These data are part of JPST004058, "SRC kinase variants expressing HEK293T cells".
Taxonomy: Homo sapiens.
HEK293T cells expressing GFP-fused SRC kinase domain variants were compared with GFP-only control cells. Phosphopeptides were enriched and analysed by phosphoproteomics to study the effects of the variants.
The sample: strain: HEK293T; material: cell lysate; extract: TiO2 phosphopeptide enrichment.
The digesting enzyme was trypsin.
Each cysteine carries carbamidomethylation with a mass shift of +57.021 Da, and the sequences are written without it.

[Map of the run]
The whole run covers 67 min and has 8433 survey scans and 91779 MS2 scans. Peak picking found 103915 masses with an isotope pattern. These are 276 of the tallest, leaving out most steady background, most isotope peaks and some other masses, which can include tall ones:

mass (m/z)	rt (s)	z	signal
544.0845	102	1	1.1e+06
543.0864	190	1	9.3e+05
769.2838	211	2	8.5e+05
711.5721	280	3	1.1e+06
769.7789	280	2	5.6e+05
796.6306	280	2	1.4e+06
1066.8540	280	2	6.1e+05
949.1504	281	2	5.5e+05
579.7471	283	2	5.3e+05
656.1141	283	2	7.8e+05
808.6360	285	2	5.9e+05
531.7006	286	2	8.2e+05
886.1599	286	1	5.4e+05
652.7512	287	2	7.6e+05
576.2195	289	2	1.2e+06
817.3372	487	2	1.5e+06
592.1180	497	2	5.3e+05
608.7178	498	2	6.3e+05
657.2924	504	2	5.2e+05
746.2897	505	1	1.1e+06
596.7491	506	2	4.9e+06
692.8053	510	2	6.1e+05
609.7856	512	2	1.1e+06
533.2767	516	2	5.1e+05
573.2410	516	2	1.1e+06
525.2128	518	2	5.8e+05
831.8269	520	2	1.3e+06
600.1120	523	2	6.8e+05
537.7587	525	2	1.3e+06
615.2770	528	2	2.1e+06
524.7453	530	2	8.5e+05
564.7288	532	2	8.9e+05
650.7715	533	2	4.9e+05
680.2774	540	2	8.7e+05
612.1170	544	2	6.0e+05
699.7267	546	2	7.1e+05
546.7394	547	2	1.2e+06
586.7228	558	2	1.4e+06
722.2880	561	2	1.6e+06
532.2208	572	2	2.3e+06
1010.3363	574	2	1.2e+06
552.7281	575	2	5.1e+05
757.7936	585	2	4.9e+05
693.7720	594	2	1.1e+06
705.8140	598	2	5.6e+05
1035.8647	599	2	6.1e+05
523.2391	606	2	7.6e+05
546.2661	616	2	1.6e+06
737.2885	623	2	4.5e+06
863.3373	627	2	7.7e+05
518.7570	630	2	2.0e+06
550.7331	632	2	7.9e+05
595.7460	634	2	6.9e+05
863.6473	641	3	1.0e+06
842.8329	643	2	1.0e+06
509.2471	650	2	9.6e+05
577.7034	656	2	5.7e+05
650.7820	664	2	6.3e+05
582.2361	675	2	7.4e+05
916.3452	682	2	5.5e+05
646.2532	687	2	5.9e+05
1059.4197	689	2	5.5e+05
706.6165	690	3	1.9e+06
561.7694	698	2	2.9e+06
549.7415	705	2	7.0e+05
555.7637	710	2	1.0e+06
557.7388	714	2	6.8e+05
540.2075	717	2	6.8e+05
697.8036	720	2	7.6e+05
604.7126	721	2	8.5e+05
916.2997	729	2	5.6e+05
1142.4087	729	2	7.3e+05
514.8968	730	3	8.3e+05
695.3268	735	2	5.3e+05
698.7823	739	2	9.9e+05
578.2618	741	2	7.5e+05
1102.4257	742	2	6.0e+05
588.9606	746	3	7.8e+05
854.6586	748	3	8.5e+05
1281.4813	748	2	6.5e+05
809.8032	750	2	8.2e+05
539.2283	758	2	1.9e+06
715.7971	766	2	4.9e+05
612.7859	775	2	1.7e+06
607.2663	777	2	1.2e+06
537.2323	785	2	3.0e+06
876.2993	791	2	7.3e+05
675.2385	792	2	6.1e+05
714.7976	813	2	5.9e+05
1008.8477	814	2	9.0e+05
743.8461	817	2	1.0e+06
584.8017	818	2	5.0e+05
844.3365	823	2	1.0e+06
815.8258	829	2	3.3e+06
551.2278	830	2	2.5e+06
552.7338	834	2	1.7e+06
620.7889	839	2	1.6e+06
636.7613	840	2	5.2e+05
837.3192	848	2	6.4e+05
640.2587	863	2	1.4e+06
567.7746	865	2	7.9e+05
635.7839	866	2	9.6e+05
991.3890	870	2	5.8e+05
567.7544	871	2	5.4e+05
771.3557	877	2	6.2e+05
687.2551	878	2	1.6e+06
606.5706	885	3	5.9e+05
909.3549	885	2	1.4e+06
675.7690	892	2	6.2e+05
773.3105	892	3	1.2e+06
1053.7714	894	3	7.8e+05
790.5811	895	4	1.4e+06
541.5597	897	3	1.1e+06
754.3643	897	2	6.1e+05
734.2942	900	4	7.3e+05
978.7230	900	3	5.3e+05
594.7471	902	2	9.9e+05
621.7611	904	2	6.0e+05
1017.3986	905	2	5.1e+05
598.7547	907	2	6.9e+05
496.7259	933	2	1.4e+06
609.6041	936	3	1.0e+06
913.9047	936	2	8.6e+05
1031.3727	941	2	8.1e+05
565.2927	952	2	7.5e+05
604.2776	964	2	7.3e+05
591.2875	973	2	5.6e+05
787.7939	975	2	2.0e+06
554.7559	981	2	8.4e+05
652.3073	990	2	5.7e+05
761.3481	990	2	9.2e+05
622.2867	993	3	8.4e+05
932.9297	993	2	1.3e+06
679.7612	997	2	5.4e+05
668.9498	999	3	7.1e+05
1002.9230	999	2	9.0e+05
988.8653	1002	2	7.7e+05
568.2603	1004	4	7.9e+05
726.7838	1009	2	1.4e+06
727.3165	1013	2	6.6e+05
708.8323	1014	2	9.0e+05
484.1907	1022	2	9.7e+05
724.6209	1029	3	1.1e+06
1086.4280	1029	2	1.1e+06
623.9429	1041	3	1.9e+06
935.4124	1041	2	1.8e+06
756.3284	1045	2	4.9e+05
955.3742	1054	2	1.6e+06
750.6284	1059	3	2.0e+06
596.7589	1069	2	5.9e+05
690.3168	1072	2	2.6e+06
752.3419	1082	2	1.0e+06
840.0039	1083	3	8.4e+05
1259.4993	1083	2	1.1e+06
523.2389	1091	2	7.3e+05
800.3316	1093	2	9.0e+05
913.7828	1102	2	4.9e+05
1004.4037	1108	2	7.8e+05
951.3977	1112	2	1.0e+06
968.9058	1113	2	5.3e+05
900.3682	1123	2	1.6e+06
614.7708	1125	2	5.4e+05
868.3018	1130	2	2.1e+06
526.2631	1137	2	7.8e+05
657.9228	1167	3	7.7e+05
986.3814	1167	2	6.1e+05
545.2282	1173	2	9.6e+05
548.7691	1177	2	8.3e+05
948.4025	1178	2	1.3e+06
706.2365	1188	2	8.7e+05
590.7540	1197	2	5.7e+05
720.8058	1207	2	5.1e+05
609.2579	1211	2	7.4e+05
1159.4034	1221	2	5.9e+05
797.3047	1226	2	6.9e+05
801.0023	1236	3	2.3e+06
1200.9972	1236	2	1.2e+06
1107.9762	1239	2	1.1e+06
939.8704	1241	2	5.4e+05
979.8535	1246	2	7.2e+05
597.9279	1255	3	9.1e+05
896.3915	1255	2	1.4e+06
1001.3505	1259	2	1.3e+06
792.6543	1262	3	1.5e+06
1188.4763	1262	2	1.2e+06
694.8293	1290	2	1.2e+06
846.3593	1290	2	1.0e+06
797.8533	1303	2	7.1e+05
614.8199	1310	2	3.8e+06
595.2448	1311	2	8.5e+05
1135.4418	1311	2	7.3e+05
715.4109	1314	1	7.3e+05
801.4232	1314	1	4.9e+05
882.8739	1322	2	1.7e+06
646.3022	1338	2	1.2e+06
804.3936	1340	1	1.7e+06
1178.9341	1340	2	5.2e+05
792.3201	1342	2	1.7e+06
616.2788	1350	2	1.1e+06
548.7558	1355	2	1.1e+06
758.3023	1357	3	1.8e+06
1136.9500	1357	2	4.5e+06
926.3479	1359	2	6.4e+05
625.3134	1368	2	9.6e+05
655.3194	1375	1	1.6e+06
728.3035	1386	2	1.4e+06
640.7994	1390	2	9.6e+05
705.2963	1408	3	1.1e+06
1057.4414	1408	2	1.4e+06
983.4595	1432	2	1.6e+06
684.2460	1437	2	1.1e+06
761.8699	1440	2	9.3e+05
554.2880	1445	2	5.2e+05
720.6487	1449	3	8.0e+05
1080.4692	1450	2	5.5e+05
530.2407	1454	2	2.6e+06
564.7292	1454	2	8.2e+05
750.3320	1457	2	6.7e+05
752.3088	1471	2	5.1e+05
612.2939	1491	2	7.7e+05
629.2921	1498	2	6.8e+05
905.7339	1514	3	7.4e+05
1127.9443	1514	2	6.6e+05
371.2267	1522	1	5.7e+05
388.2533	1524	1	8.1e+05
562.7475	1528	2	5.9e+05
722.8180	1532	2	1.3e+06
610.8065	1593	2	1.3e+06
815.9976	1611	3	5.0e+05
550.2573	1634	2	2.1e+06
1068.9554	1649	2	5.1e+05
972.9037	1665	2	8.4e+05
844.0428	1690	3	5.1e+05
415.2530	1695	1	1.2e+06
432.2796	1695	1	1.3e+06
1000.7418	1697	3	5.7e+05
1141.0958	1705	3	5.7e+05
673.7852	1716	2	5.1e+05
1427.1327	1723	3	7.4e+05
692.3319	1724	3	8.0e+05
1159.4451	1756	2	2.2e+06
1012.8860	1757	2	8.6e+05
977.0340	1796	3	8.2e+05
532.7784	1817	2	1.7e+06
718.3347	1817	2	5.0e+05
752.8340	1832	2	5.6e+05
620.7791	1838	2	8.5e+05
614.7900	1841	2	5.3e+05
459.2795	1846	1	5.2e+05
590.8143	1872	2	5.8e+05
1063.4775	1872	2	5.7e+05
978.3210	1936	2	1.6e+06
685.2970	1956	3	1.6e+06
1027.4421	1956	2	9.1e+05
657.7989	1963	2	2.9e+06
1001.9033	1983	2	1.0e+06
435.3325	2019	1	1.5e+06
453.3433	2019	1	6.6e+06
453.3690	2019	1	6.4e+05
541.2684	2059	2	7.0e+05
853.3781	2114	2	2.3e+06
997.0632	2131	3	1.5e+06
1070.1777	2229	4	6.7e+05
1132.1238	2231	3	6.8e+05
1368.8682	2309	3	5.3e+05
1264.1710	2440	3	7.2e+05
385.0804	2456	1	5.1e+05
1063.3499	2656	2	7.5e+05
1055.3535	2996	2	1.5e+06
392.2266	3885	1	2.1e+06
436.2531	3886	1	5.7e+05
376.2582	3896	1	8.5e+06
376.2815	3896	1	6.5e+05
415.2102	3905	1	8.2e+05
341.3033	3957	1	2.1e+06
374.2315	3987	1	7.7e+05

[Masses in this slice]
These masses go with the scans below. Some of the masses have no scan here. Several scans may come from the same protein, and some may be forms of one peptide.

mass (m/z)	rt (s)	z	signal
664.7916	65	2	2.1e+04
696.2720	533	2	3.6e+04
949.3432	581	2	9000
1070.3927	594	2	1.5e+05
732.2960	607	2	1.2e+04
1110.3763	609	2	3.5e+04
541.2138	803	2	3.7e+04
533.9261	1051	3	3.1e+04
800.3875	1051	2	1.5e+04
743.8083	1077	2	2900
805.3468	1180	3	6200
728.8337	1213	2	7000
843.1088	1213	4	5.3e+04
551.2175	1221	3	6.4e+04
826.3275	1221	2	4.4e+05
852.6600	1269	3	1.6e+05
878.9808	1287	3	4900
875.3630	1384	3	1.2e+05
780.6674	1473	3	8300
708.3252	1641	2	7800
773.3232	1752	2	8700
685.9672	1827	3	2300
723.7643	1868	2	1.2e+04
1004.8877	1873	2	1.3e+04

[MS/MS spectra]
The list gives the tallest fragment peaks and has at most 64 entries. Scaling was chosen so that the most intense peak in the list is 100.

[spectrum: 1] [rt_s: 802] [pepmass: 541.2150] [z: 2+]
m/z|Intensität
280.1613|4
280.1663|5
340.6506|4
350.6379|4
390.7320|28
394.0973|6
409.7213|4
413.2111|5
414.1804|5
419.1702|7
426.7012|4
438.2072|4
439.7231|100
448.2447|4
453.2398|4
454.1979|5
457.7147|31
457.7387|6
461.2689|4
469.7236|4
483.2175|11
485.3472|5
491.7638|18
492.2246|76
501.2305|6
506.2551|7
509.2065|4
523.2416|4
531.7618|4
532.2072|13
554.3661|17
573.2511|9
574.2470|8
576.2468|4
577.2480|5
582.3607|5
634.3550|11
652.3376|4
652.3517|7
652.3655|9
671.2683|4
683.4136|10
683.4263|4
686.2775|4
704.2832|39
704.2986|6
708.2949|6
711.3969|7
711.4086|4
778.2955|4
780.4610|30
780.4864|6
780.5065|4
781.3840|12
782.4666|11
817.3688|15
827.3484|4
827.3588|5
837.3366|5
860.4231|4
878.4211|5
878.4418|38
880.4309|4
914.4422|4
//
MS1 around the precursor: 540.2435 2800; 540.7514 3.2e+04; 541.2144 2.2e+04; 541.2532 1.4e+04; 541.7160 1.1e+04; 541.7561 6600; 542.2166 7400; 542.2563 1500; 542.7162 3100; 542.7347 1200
Explained peaks:
mz,ion
413.21,y3
573.25,y4
704.28,y5
817.37,y6
457.71,y7²⁺
686.28,y5-H2O
280.17,b3-H3PO4
708.29,b6-H3PO4
837.34,b7-H3PO4
419.17,b7-H3PO4²⁺
492.22,parent-H3PO4²⁺
532.21,parent-H2O²⁺
Interpretation: S(+79.97)PIMCHEK
Reliability: 99%
Competing matches: -
Protein: Mineralocorticoid receptor (NR3C2, P08235)

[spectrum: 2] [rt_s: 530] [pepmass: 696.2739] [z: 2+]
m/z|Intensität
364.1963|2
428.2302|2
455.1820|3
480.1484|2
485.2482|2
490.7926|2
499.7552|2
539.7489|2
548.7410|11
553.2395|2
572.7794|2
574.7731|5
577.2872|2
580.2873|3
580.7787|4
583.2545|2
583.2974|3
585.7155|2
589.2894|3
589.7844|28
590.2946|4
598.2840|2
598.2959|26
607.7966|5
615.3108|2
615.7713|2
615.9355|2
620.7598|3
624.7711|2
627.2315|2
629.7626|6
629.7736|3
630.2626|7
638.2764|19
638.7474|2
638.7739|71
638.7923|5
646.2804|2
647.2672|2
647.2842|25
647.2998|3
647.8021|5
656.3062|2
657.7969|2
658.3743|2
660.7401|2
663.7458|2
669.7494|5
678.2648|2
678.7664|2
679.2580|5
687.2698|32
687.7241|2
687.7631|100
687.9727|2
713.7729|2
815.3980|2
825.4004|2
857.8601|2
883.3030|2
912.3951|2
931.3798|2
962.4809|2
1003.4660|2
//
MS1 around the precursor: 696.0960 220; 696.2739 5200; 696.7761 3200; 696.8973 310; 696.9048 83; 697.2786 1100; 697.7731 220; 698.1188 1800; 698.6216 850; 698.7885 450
Explained peaks:
mz,ion
658.37,y5
912.40,y7
548.74,y9²⁺
480.15,b4
364.20,y6-H3PO4²⁺
499.76,y9-H3PO4²⁺
583.25,y10-H3PO4²⁺
647.28,parent-H3PO4²⁺
687.27,parent-H2O²⁺
687.76,parent-NH3²⁺
Interpretation: QS(+79.97)PSSS(+79.97)PTRER
Reliability: 80%
Competing matches: QS(+79.97)PSSSPT(+79.97)RER, probability 15%
Localization is not certain.
Protein: Choline-phosphate cytidylyltransferase A (PCYT1A, P49585)

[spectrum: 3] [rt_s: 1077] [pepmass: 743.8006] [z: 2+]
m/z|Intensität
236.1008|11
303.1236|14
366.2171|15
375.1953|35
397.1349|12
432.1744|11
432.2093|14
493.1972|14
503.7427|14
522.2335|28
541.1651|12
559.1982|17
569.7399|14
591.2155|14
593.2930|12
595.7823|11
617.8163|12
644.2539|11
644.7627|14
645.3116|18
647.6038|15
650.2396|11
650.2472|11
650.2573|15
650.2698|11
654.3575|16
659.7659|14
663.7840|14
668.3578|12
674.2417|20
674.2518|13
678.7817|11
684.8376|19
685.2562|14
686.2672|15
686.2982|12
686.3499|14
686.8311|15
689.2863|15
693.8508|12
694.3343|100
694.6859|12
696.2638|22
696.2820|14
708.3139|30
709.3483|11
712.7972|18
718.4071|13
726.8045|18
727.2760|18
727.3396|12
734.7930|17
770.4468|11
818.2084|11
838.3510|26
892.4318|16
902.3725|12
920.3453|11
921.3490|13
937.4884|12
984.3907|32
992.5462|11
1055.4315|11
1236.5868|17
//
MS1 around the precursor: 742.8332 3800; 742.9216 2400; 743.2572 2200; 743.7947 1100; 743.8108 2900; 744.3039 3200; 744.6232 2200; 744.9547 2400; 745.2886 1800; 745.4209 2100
Explained peaks:
mz,ion
375.20,y3
522.23,y4
708.31,y5
984.39,y7
1055.43,y8
432.17,b4
650.25,b6
734.79,parent-H2O²⁺
Interpretation: STNEAM(+15.99)EWM(+15.99)NNK
Reliability: 99%
Competing matches: -
Protein: Heat shock 70 kDa protein 4 (HSPA4, P34932)

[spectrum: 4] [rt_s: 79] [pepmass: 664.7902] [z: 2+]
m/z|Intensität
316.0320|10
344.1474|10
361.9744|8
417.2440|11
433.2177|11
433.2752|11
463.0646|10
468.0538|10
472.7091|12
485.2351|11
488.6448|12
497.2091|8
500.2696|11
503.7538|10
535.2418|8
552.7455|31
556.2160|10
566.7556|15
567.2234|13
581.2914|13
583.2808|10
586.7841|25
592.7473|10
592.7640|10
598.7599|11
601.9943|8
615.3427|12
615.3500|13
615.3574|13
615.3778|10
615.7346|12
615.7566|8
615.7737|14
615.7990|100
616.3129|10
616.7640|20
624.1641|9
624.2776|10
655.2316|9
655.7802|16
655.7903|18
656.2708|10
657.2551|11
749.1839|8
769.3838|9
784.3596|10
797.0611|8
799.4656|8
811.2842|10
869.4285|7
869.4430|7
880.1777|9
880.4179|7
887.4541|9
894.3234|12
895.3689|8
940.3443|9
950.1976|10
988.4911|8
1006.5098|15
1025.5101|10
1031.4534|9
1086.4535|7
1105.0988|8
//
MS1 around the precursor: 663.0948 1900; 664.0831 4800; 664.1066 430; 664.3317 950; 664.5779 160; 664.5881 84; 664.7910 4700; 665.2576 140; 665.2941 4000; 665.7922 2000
Explained peaks:
mz,ion
417.24,y5
615.34,y7
552.75,y11²⁺
811.28,b7
556.22,b11²⁺
869.44,y10-H3PO4
1006.51,y11-H3PO4
503.75,y11-H3PO4²⁺
344.15,b3-H2O
894.32,b8-H2O
615.80,parent-H3PO4²⁺
655.78,parent-H2O²⁺
656.27,parent-NH3²⁺
Interpretation: SHHANS(+79.97)PTAGAAK
Reliability: 90%
Competing matches: S(+79.97)HHANSPTAGAAK, probability 5%
Localization is not certain.
Protein: Microtubule-associated protein RP/EB family member 2 (MAPRE2, Q15555)

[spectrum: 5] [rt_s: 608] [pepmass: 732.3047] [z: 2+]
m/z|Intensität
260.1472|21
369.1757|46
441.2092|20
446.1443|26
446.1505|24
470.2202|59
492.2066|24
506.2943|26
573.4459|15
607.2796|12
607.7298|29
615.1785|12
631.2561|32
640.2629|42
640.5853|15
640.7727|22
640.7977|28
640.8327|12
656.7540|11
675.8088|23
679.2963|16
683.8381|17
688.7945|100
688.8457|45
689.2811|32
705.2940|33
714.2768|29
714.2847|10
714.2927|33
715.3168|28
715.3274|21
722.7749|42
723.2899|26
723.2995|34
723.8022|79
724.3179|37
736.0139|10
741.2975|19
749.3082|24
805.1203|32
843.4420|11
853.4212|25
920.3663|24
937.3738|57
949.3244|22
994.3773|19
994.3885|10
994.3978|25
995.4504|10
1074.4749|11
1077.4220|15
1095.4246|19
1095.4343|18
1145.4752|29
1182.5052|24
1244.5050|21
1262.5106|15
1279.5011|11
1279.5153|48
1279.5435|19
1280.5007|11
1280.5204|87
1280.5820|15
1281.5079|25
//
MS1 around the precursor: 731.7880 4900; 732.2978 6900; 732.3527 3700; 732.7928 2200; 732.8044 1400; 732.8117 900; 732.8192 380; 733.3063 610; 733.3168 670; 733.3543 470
Explained peaks:
mz,ion
937.37,y8
994.39,y9
1095.43,y10
1279.52,y12
640.26,y12²⁺
688.79,y13²⁺
369.18,b4
470.22,b5
715.33,b8
1077.42,y10-H2O
1262.51,y12-NH3
631.26,y12-H2O²⁺
723.30,parent-H2O²⁺
723.80,parent-NH3²⁺
Interpretation: SPPSTGSTY(+79.97)GSSQK
Reliability: 85%
Competing matches: -
Protein: Thyroid hormone receptor-associated protein 3 (THRAP3, Q9Y2W1)

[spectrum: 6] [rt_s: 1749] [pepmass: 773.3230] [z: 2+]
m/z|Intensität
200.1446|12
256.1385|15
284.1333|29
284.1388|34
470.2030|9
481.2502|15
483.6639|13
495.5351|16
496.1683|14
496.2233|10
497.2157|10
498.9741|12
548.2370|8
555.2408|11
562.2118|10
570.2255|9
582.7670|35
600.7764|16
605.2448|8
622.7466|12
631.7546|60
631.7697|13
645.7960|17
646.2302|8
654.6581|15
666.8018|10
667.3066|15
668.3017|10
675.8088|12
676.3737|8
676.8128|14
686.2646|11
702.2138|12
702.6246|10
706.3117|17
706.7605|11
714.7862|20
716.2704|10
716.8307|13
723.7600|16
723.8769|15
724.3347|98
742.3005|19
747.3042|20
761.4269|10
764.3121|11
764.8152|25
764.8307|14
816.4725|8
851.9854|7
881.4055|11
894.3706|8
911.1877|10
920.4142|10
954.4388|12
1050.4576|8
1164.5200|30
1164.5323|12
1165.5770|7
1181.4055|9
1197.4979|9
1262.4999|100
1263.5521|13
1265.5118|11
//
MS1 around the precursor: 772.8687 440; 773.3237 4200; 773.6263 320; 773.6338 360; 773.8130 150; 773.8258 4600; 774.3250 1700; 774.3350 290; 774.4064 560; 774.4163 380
Explained peaks:
mz,ion
1262.50,y12
631.75,y12²⁺
284.14,b2
496.22,b4
668.30,b6
881.41,y9-H3PO4
1164.53,y12-H3PO4
582.77,y12-H3PO4²⁺
622.75,y12-H2O²⁺
675.81,y13-H3PO4²⁺
724.33,parent-H3PO4²⁺
764.31,parent-H2O²⁺
470.20,int WPDA
548.24,int PDATY
Interpretation: PWPDATYGTGS(+79.97)ASR
Reliability: 30%
Competing matches: PWPDATYGTGSAS(+79.97)R, probability 25%; PWPDATYGT(+79.97)GSASR, probability 20%
Localization is not certain.
Protein: Thyroid hormone receptor-associated protein 3 (THRAP3, Q9Y2W1), if the peptide is right

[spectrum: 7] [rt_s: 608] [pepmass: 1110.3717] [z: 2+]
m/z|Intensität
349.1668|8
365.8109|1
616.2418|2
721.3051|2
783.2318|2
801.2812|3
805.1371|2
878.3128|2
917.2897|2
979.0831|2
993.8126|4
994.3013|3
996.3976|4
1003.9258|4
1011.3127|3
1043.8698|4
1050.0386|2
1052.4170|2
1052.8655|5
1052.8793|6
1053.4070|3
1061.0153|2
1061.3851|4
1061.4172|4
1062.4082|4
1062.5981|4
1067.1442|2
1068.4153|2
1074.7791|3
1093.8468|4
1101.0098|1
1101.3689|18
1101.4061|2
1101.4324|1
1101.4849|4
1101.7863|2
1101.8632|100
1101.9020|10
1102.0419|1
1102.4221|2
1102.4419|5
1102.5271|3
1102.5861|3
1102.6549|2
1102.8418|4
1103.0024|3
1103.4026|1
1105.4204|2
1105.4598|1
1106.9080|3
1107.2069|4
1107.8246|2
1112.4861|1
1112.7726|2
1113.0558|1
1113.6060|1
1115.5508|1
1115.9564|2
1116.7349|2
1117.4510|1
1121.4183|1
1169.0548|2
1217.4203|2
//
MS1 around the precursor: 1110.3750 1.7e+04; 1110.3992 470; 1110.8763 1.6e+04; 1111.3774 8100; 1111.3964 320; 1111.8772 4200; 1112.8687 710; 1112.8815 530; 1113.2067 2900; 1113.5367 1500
Explained peaks:
mz,ion
349.17,y3
721.31,y6
917.29,y14²⁺
616.24,b6
783.23,b7
1217.42,b10
993.81,b16²⁺
1068.42,y9-H3PO4
1061.39,parent-H3PO4²⁺
1101.37,parent-H2O²⁺
1101.86,parent-NH3²⁺
Interpretation: QNGSNDS(+79.97)DRYS(+79.97)DNEEDSK
Reliability: 45%
Competing matches: QNGS(+79.97)NDSDRYS(+79.97)DNEEDSK, probability 15%; QNGSNDSDRY(+79.97)S(+79.97)DNEEDSK, probability 15%; QNGSNDS(+79.97)DRY(+79.97)SDNEEDSK, probability 5%
Localization is not certain.
Protein: Lamina-associated polypeptide 2, isoforms beta/gamma (TMPO, P42167), if the peptide is right

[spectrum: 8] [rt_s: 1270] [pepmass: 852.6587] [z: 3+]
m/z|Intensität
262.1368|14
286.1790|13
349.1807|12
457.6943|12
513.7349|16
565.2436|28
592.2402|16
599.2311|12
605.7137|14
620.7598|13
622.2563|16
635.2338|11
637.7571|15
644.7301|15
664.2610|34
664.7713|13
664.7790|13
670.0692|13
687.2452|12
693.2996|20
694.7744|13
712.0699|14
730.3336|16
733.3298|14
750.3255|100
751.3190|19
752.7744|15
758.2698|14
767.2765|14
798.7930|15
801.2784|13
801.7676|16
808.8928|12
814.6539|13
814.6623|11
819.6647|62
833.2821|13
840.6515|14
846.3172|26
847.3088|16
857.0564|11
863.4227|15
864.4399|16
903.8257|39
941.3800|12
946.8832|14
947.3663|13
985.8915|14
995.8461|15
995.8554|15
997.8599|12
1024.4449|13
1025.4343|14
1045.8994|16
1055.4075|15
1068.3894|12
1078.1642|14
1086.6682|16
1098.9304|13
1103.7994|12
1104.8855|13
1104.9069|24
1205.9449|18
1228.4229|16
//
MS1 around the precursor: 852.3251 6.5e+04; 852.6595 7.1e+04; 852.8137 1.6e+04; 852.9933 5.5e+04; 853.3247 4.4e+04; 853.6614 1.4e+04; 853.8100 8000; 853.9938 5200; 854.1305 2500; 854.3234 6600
Explained peaks:
mz,ion
262.14,y2
565.24,y5
693.30,y6
750.33,y7
863.42,y8
592.24,y10²⁺
620.76,y11²⁺
664.26,y12²⁺
730.33,b6
1228.42,b10
995.86,b17²⁺
599.23,b5-H2O
457.69,b8-H3PO4²⁺
605.71,b10-H2O²⁺
637.76,b12-H3PO4²⁺
946.88,b17-H3PO4²⁺
819.66,parent-H3PO4³⁺
846.32,parent-H2O³⁺
Interpretation: ERDSELS(+79.97)DTDSGCCLGQSESDK selected as M+1
Reliability: 75%
Competing matches: ERDSELSDTDS(+79.97)GCCLGQSESDK selected as M+1, probability 5%; ERDSELSDT(+79.97)DSGCCLGQSESDK selected as M+1, probability 5%
Localization is not certain.
Protein: E3 ubiquitin-protein ligase UHRF1 (UHRF1, Q96T88)

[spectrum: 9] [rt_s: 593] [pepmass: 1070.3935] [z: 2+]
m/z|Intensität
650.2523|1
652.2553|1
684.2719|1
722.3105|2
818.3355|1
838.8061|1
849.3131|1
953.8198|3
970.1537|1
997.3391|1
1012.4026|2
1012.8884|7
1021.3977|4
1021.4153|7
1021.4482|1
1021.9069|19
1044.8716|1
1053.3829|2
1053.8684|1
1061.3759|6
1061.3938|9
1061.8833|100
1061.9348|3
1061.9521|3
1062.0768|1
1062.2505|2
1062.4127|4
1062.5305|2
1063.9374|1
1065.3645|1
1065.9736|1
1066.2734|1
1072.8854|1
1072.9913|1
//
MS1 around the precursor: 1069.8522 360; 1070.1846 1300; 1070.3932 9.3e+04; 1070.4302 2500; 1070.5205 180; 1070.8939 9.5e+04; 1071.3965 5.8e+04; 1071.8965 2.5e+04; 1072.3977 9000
Explained peaks:
mz,ion
953.82,b16²⁺
997.34,b17²⁺
1021.40,parent-H3PO4²⁺
1061.39,parent-H2O²⁺
1061.88,parent-NH3²⁺
Interpretation: QNGSNDSDRYS(+79.97)DNEEDSK
Reliability: 20%
Competing matches: QNGSNDSDRY(+79.97)SDNEEDSK, probability 15%; QNGS(+79.97)NDSDRYSDNEEDSK, probability 10%; QNGSNDS(+79.97)DRYSDNEEDSK, probability 10%
Localization is not certain.
Protein: Lamina-associated polypeptide 2, isoforms beta/gamma (TMPO, P42167), if the peptide is right

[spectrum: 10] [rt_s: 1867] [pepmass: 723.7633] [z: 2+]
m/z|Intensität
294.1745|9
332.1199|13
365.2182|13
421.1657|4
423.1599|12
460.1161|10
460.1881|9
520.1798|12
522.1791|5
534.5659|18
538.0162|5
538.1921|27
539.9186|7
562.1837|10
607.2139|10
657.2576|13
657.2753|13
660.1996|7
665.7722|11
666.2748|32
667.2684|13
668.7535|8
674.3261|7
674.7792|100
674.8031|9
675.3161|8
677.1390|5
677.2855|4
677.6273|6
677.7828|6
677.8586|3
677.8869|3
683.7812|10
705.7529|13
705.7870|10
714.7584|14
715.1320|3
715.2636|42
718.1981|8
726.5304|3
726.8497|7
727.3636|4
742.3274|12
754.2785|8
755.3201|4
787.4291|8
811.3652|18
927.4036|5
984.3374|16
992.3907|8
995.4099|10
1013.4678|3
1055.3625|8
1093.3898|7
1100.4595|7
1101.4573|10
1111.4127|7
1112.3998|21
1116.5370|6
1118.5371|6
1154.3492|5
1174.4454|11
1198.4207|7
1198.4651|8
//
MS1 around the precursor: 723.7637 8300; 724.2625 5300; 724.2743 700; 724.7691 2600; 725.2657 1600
Explained peaks:
mz,ion
365.22,y3
742.33,y6
1111.41,y9
1198.42,y10
423.16,b4
538.19,b5
811.37,y7-H3PO4
1093.39,y9-H2O
1100.46,y10-H3PO4
520.18,b5-H2O
607.21,b6-H3PO4
754.28,b7-H3PO4
984.34,b9-H3PO4
1055.36,b10-H3PO4
674.78,parent-H3PO4²⁺
714.76,parent-H2O²⁺
715.26,parent-NH3²⁺
Interpretation: (-17.03)-QHSSDS(+79.97)FDDAFK
Reliability: 98%
Competing matches: -
Protein: Cap-specific mRNA (nucleoside-2'-O-)-methyltransferase 1 (CMTR1, Q8N1G2)

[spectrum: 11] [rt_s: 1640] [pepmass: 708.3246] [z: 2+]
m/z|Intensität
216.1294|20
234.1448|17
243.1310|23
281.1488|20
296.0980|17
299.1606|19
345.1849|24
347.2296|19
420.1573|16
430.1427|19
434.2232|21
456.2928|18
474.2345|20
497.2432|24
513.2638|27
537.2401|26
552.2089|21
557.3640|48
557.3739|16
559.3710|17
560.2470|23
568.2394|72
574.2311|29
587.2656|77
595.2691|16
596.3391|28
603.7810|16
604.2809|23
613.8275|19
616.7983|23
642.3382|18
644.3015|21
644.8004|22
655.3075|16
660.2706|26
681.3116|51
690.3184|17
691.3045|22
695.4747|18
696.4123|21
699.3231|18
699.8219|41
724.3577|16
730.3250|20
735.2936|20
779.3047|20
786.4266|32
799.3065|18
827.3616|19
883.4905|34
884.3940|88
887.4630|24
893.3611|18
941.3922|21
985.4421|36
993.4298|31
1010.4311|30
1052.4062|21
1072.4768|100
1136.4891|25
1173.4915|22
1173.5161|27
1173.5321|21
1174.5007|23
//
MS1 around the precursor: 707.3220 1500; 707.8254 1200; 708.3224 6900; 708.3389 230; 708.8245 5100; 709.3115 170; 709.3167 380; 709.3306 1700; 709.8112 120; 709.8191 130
Explained peaks:
mz,ion
234.14,y2
347.23,y3
557.36,y5
724.36,y6
884.39,y7
985.44,y8
1072.48,y9
1173.52,y10
587.27,y10²⁺
243.13,b2
786.43,y7-H3PO4
887.46,y8-H3PO4
699.32,parent-H2O²⁺
699.82,parent-NH3²⁺
Interpretation: ELTSTCS(+79.97)PIISK
Reliability: 99%
Competing matches: -
Protein: Heat shock 70 kDa protein 4 (HSPA4, P34932)

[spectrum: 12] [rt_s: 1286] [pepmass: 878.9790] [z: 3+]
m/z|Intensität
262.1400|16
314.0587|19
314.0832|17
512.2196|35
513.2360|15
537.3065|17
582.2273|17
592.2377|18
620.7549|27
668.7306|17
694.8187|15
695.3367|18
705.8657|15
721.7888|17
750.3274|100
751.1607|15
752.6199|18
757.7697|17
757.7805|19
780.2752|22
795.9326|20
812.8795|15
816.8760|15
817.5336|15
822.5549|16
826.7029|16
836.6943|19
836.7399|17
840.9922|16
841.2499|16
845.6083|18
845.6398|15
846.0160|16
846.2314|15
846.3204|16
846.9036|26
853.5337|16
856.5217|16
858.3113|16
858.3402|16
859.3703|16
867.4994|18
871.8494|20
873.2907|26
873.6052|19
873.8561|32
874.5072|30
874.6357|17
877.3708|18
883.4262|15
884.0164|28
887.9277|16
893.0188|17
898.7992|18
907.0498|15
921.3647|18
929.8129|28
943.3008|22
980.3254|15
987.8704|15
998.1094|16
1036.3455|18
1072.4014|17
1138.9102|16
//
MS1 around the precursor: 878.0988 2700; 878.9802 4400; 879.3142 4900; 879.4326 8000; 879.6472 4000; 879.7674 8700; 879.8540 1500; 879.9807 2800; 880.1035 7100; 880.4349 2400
Explained peaks:
mz,ion
262.14,y2
750.33,y7
512.22,y9²⁺
592.24,y10²⁺
620.75,y11²⁺
943.30,b15²⁺
757.77,b13-H3PO4²⁺
846.32,parent-H3PO4³⁺
873.29,parent-NH3³⁺
Interpretation: ERDSELS(+79.97)DTDS(+79.97)GCCLGQSESDK
Reliability: 15%
Competing matches: ERDS(+79.97)ELS(+79.97)DTDSGCCLGQSESDK, probability 15%; ERDS(+79.97)ELSDTDS(+79.97)GCCLGQSESDK, probability 10%; ERDSELS(+79.97)DT(+79.97)DSGCCLGQSESDK, probability 5%
Localization is not certain.
Protein: E3 ubiquitin-protein ligase UHRF1 (UHRF1, Q96T88), if the peptide is right

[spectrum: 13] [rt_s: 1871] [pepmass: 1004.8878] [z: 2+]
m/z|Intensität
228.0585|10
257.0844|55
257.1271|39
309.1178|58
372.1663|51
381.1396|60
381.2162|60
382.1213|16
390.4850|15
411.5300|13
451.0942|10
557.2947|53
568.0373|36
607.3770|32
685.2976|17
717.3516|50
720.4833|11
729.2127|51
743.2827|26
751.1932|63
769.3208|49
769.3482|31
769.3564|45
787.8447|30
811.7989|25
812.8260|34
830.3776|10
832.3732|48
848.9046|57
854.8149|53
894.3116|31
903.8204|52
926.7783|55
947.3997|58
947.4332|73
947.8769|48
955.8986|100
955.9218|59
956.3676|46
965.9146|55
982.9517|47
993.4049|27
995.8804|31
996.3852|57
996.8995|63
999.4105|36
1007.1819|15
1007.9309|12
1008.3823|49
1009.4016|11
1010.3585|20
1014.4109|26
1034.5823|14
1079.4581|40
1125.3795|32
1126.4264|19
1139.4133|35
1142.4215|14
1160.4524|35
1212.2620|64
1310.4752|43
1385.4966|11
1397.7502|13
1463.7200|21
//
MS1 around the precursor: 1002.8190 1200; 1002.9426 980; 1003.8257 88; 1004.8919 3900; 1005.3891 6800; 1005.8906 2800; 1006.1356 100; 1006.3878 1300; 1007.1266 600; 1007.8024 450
Explained peaks:
mz,ion
381.22,y3
769.36,y6
854.81,y15²⁺
894.31,b7
1125.38,b10
451.09,b3-NH3
1142.42,b11-H3PO4
955.90,parent-H3PO4²⁺
995.88,parent-H2O²⁺
996.39,parent-NH3²⁺
Interpretation: WNS(+79.97)PAEEGSSDCEVFSK
Reliability: 50%
Competing matches: WNSPAEEGS(+79.97)SDCEVFSK, probability 25%; WNSPAEEGSS(+79.97)DCEVFSK, probability 10%
Localization is not certain.
Protein: Heat shock 70 kDa protein 4 (HSPA4, P34932)

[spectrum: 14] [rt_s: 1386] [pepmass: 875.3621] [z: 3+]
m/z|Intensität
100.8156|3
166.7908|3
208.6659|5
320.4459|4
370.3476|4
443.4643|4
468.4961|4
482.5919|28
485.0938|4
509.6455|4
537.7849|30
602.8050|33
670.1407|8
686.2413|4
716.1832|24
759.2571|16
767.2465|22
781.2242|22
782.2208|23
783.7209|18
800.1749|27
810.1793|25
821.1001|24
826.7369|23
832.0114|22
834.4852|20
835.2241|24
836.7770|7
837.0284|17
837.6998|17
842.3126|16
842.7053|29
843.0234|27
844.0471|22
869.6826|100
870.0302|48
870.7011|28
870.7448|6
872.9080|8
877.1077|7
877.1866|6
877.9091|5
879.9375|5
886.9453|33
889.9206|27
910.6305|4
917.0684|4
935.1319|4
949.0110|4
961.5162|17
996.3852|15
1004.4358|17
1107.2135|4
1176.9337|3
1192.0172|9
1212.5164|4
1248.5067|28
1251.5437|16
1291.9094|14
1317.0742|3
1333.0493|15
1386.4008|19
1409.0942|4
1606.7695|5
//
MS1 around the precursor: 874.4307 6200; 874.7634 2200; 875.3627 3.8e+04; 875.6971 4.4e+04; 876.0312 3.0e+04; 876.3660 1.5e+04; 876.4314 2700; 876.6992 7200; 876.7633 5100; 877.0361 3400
Explained peaks: no ion series assigned
Interpretation: not identified

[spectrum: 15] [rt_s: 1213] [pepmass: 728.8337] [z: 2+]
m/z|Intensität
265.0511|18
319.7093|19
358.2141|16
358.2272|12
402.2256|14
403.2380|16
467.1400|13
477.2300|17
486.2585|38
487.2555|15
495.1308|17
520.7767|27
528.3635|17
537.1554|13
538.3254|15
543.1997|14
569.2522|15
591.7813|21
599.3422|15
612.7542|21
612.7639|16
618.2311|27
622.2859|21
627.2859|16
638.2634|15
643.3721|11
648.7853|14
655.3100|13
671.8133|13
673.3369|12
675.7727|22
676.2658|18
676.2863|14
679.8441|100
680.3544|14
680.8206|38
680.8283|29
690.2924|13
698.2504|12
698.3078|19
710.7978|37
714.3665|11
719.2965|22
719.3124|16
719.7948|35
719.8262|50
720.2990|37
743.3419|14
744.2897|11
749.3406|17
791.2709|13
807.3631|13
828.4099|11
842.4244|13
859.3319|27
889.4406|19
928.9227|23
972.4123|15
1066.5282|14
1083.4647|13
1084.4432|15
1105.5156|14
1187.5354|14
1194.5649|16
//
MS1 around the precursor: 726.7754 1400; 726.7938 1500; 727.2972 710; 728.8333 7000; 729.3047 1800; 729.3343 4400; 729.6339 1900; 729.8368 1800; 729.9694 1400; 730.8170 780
Explained peaks:
mz,ion
486.26,b4
599.34,b5
714.37,b6
679.84,parent-H3PO4²⁺
719.83,parent-H2O²⁺
Interpretation: DKIELDS(+79.97)SSPASK
Reliability: 30%
Competing matches: DKIELDSSS(+79.97)PASK, probability 30%; DKIELDSS(+79.97)SPASK, probability 15%; DKIELDSSSPAS(+79.97)K, probability 15%
Localization is not certain.
Protein: Cyclin-dependent kinase 2-interacting protein (CINP, Q9BW66)

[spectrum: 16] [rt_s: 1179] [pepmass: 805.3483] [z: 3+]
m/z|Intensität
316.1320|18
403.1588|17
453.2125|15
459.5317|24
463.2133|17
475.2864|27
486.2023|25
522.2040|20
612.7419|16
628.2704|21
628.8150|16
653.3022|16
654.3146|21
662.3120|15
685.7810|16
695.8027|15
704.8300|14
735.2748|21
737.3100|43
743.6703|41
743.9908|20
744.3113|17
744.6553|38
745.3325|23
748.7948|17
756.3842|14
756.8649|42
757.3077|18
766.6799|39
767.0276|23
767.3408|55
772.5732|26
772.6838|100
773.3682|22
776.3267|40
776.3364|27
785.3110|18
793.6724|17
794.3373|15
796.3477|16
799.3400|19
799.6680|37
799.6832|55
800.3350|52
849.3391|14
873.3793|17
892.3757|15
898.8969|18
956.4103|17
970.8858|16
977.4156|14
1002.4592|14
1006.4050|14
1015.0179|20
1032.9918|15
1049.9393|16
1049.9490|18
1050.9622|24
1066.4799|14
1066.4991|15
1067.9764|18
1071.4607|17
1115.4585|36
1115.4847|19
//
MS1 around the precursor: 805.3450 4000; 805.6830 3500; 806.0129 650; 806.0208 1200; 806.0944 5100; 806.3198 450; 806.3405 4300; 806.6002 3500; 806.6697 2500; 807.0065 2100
Explained peaks:
mz,ion
475.29,y4
898.90,y16²⁺
1049.95,y19²⁺
1115.46,y20²⁺
776.34,y21³⁺
316.13,b3
403.16,b4
1066.48,y20-H3PO4²⁺
486.20,b5-H2O
873.38,b9-H2O
628.27,b13-H3PO4²⁺
685.78,b14-H3PO4²⁺
772.68,parent-H3PO4³⁺
799.34,parent-H2O³⁺
799.67,parent-NH3³⁺
Interpretation: SPMSTNSSVHTGS(+79.97)DVEQDAEKK
Reliability: 40%
Competing matches: SPMSTNSS(+79.97)VHTGSDVEQDAEKK, probability 20%; SPMSTNS(+79.97)SVHTGSDVEQDAEKK, probability 15%; SPMSTNSSVHT(+79.97)GSDVEQDAEKK, probability 10%
Localization is not certain.
Protein: MYND-type zinc finger-containing chromatin reader ZMYND8 (ZMYND8, Q9ULU4)

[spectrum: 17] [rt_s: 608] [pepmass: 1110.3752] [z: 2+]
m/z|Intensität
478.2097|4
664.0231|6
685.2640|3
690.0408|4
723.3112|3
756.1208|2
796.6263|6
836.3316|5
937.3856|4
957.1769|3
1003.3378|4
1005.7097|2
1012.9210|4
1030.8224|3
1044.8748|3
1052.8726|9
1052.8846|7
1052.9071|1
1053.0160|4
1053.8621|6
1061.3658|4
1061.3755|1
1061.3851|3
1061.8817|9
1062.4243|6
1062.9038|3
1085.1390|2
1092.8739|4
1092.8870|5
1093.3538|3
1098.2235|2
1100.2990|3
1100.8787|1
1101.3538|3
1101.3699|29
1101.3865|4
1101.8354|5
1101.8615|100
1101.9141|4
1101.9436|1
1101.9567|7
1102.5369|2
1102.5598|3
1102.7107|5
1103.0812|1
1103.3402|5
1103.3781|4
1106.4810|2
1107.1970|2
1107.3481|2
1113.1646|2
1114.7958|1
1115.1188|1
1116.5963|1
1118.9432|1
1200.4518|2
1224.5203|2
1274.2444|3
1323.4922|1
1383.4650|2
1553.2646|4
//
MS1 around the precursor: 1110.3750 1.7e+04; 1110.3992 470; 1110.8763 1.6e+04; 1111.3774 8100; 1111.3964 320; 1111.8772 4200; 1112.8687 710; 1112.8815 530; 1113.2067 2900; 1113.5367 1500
Explained peaks:
mz,ion
478.21,y4
836.33,y7
1003.34,y8
1224.52,y10-H3PO4
685.26,b7-H3PO4
1061.39,parent-H3PO4²⁺
1101.37,parent-H2O²⁺
1101.86,parent-NH3²⁺
Interpretation: QNGS(+79.97)NDSDRYS(+79.97)DNEEDSK
Reliability: 45%
Competing matches: QNGSNDS(+79.97)DRYS(+79.97)DNEEDSK, probability 20%; QNGS(+79.97)NDSDRYSDNEEDS(+79.97)K, probability 5%; QNGSNDSDRY(+79.97)S(+79.97)DNEEDSK, probability 5%
Localization is not certain.
Protein: Lamina-associated polypeptide 2, isoforms beta/gamma (TMPO, P42167), if the peptide is right

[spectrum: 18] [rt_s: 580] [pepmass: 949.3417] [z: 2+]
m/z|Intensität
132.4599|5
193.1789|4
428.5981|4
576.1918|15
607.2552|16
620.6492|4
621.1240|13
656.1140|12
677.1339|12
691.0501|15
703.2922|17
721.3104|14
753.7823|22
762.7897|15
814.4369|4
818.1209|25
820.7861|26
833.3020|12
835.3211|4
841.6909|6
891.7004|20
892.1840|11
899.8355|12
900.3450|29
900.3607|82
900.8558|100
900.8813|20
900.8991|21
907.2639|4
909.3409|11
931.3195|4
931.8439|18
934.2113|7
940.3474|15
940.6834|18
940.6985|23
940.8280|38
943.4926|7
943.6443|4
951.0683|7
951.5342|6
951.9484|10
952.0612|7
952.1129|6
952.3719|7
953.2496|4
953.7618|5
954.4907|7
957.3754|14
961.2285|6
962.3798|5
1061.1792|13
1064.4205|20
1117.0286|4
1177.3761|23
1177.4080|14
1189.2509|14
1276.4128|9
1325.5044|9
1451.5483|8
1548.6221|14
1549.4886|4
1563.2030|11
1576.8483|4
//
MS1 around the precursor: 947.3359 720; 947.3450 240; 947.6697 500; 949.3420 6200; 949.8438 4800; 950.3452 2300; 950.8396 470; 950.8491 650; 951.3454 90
Explained peaks:
mz,ion
607.26,y5
721.31,y6
762.79,y12²⁺
576.19,b6
1177.38,b10
1549.49,b13
703.29,y6-H2O
753.78,y12-H2O²⁺
900.35,parent-H3PO4²⁺
940.35,parent-H2O²⁺
940.83,parent-NH3²⁺
Interpretation: GSNDSDRY(+79.97)SDNEEDSK
Reliability: 15%
Competing matches: GSNDS(+79.97)DRYSDNEEDSK, probability 10%; GSNDSDRYS(+79.97)DNEEDSK, probability 5%
Localization is not certain.
Protein: Lamina-associated polypeptide 2, isoforms beta/gamma (TMPO, P42167), if the peptide is right

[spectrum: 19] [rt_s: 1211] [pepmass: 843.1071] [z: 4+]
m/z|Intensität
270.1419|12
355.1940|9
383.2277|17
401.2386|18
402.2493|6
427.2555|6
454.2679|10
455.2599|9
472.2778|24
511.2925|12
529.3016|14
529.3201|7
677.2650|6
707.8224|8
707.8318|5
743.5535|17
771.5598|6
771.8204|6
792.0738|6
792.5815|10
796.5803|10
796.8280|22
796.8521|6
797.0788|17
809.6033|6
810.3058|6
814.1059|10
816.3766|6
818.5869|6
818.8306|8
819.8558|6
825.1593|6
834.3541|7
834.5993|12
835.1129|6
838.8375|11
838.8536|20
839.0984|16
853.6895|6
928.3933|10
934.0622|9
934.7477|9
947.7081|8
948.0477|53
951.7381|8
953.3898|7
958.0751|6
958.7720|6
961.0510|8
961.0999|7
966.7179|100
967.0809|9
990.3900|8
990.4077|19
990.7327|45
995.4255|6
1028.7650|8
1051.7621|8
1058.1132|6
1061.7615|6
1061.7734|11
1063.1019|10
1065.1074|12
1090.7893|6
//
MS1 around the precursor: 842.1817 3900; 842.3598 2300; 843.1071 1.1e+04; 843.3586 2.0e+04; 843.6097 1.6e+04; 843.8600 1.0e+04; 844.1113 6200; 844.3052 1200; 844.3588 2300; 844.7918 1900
Explained peaks:
mz,ion
816.38,y7
707.82,y12²⁺
947.71,y24³⁺
966.72,y25³⁺
990.39,y26³⁺
1061.77,y28³⁺
796.58,y28⁴⁺
1090.79,y29³⁺
401.24,b4
472.28,b5
529.30,b6
995.43,b10
270.14,b3-H2O
383.23,b4-H2O
454.27,b5-H2O
511.29,b6-H2O
838.85,parent-NH3⁴⁺
796.83,y28⁴⁺ M+1
797.08,y28⁴⁺ M+2
839.10,parent-NH3⁴⁺ M+1
Interpretation: VSTLAGPSS(+79.97)DDENEEESKPEKEDEPQEDAK
Reliability: 40%
Competing matches: VSTLAGPS(+79.97)SDDENEEESKPEKEDEPQEDAK, probability 25%; VSTLAGPSSDDENEEES(+79.97)KPEKEDEPQEDAK, probability 20%
Localization is not certain.
Protein: E3 ubiquitin-protein ligase HECTD1 (HECTD1, Q9ULT8)

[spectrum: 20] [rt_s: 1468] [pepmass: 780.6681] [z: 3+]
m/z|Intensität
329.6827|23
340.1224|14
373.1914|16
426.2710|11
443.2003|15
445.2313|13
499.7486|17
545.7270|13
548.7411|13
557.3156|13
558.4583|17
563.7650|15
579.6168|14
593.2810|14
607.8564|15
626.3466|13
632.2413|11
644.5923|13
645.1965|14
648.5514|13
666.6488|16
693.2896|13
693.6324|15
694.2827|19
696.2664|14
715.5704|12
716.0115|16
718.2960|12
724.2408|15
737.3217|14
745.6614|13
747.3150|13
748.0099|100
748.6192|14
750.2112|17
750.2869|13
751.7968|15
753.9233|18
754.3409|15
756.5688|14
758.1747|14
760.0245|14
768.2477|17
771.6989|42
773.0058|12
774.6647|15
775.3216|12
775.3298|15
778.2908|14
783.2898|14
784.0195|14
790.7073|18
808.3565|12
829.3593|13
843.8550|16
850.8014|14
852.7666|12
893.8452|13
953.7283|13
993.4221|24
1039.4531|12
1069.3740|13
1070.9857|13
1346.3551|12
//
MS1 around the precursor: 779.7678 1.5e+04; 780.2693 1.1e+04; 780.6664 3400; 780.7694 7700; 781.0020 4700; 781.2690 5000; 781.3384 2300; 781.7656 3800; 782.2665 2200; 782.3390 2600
Explained peaks:
mz,ion
329.68,y5²⁺
548.74,y9²⁺
632.24,y10²⁺
696.27,y11²⁺
373.19,b3
557.32,b5
499.75,y9-H3PO4²⁺
751.80,y12-NH3²⁺
748.01,parent-H3PO4³⁺
774.66,parent-H2O³⁺
426.27,int LQAI
Interpretation: MLQAIS(+79.97)PKQS(+79.97)PSSS(+79.97)PTRER
Reliability: 50%
Competing matches: MLQAIS(+79.97)PKQS(+79.97)PS(+79.97)SSPTRER, probability 10%; MLQAIS(+79.97)PKQS(+79.97)PSS(+79.97)SPTRER, probability 10%
Localization is not certain.
Protein: Choline-phosphate cytidylyltransferase A (PCYT1A, P49585), if the peptide is right

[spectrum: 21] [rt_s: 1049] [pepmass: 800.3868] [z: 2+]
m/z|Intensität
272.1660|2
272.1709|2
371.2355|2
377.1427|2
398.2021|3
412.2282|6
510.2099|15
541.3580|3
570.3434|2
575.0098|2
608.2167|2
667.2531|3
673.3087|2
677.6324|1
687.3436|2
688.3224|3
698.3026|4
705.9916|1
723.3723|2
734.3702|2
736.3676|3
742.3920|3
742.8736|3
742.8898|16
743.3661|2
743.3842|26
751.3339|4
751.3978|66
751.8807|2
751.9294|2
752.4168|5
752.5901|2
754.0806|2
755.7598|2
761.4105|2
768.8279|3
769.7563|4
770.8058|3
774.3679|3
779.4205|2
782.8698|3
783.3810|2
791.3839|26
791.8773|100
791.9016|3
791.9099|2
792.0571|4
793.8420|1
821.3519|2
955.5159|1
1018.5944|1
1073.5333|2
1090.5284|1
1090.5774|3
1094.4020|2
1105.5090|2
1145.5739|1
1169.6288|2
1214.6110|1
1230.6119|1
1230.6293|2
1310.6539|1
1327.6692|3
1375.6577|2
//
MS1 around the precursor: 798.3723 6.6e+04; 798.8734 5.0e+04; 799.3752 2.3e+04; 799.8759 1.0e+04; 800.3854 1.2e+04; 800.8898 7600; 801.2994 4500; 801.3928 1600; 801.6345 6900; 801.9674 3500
Explained peaks:
mz,ion
272.17,y2
510.21,y4
821.35,y7
1105.51,y10
736.37,y14²⁺
779.42,b8
1090.58,b11
412.23,y4-H3PO4
608.22,y5-NH3
723.37,y7-H3PO4
761.41,b8-H2O
1073.53,b11-NH3
1230.63,b13-H3PO4
1327.67,b14-H3PO4
751.40,parent-H3PO4²⁺
791.38,parent-H2O²⁺
791.88,parent-NH3²⁺
Interpretation: QPPTAAGRPVDAS(+79.97)PR
Reliability: 90%
Competing matches: -
Protein: Cytoplasmic dynein 1 light intermediate chain 1 (DYNC1LI1, Q9Y6G9)

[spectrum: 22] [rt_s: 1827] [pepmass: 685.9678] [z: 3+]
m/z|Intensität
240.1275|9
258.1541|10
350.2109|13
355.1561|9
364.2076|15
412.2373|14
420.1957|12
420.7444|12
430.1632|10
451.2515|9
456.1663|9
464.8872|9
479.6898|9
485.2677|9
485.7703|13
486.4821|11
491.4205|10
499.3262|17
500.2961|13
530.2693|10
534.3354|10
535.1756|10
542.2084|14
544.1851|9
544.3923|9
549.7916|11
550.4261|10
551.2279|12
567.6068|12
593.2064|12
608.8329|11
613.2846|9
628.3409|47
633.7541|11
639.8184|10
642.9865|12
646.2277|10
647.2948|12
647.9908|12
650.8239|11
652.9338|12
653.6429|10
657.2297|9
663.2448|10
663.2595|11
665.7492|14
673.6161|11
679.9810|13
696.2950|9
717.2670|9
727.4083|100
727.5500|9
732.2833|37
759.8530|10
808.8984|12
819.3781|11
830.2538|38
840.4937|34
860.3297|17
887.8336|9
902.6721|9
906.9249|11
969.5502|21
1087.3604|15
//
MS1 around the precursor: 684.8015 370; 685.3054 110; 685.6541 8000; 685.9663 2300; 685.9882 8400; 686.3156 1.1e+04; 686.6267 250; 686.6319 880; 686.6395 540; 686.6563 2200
Explained peaks:
mz,ion
663.26,y5
830.25,y6
1087.36,y8
544.19,y8²⁺
258.15,b2
628.34,b5
727.41,b6
364.21,b6²⁺
840.49,b7
420.74,b7²⁺
969.55,b8
485.27,b8²⁺
549.79,b9²⁺
646.23,y5-NH3
732.28,y6-H3PO4
860.33,y7-H3PO4
535.18,y8-H2O²⁺
412.24,b7-NH3²⁺
Interpretation: RTIQEVLEEQS(+79.97)EDEDR
Reliability: 99%
Competing matches: -
Protein: DNA ligase 1 (LIG1, P18858)

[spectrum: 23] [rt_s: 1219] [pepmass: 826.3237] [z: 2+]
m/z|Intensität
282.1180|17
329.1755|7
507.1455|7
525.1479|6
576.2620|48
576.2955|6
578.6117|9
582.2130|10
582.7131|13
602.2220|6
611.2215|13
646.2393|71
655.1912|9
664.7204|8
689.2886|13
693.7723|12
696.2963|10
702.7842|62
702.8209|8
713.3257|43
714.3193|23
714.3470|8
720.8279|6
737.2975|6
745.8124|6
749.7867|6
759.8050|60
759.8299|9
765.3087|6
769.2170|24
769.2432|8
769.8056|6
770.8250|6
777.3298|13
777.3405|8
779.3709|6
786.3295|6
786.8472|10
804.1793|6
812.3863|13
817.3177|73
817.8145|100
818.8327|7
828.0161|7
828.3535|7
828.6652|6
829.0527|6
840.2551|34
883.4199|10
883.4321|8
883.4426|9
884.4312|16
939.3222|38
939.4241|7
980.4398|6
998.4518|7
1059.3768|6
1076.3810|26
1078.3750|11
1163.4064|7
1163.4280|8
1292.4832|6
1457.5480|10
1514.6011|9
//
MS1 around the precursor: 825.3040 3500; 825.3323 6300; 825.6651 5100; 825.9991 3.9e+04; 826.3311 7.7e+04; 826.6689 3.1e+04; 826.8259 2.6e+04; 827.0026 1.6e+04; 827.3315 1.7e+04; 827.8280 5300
Explained peaks:
mz,ion
576.26,y6
713.33,y7
812.39,y8
883.43,y9
998.45,y10
1457.55,y13
1514.60,y14
282.12,b3
525.15,b4
769.22,b6
840.26,b7
939.32,b8
1076.38,b9
1163.41,b10
582.21,b10²⁺
646.24,b12²⁺
702.78,b13²⁺
759.81,b14²⁺
696.30,y7-NH3
980.44,y10-H2O
507.15,b4-H2O
693.77,b13-H2O²⁺
777.33,parent-H3PO4²⁺
817.32,parent-H2O²⁺
817.81,parent-NH3²⁺
582.71,b10²⁺ M+1
Interpretation: HGSY(+79.97)EDAVHSGALND
Reliability: 99%
Competing matches: -
Protein: T-complex protein 1 subunit alpha (TCP1, P17987)

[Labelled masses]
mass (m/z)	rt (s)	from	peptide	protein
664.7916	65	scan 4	SHHANS(+79.97)PTAGAAK (site uncertain)	MAPRE2
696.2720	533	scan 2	QS(+79.97)PSSS(+79.97)PTRER (site uncertain)	PCYT1A
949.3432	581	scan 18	GSNDSDRY(+79.97)SDNEEDSK (only a guess)	TMPO, if the peptide is right
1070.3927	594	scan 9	QNGSNDSDRYS(+79.97)DNEEDSK (only a guess)	TMPO, if the peptide is right
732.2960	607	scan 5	SPPSTGSTY(+79.97)GSSQK	THRAP3
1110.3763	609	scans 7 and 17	QNGS(+79.97)NDSDRYS(+79.97)DNEEDSK (only a guess)	TMPO, if the peptide is right
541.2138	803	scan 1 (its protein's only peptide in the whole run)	S(+79.97)PIMCHEK	NR3C2 (rests on one peptide)
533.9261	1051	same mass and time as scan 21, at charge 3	QPPTAAGRPVDAS(+79.97)PR	DYNC1LI1
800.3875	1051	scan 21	QPPTAAGRPVDAS(+79.97)PR	DYNC1LI1
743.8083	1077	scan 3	STNEAM(+15.99)EWM(+15.99)NNK	HSPA4
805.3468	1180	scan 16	SPMSTNSSVHTGS(+79.97)DVEQDAEKK (site uncertain)	ZMYND8
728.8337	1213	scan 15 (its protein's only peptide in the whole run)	DKIELDS(+79.97)SSPASK (site uncertain)	CINP (rests on one peptide)
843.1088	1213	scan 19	VSTLAGPSS(+79.97)DDENEEESKPEKEDEPQEDAK (site uncertain)	HECTD1
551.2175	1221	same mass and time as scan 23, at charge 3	HGSY(+79.97)EDAVHSGALND	TCP1
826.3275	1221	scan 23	HGSY(+79.97)EDAVHSGALND	TCP1
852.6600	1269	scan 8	ERDSELS(+79.97)DTDSGCCLGQSESDK selected as M+1 (site uncertain)	UHRF1
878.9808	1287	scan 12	ERDSELS(+79.97)DTDS(+79.97)GCCLGQSESDK (only a guess)	UHRF1, if the peptide is right
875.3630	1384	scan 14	unlabelled	-
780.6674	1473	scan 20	MLQAIS(+79.97)PKQS(+79.97)PSSS(+79.97)PTRER (only a guess)	PCYT1A, if the peptide is right
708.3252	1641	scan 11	ELTSTCS(+79.97)PIISK	HSPA4
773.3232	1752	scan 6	PWPDATYGTGS(+79.97)ASR (only a guess)	THRAP3, if the peptide is right
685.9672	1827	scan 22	RTIQEVLEEQS(+79.97)EDEDR	LIG1
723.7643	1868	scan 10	(-17.03)-QHSSDS(+79.97)FDDAFK	CMTR1
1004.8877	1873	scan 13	WNS(+79.97)PAEEGSSDCEVFSK (site uncertain)	HSPA4

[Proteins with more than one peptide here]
- Scans 3, 11 and 13: 3 peptides of Heat shock 70 kDa protein 4 (HSPA4, P34932). These scans cover residues 406-422, 737-748 and 774-785 of its 840 residues.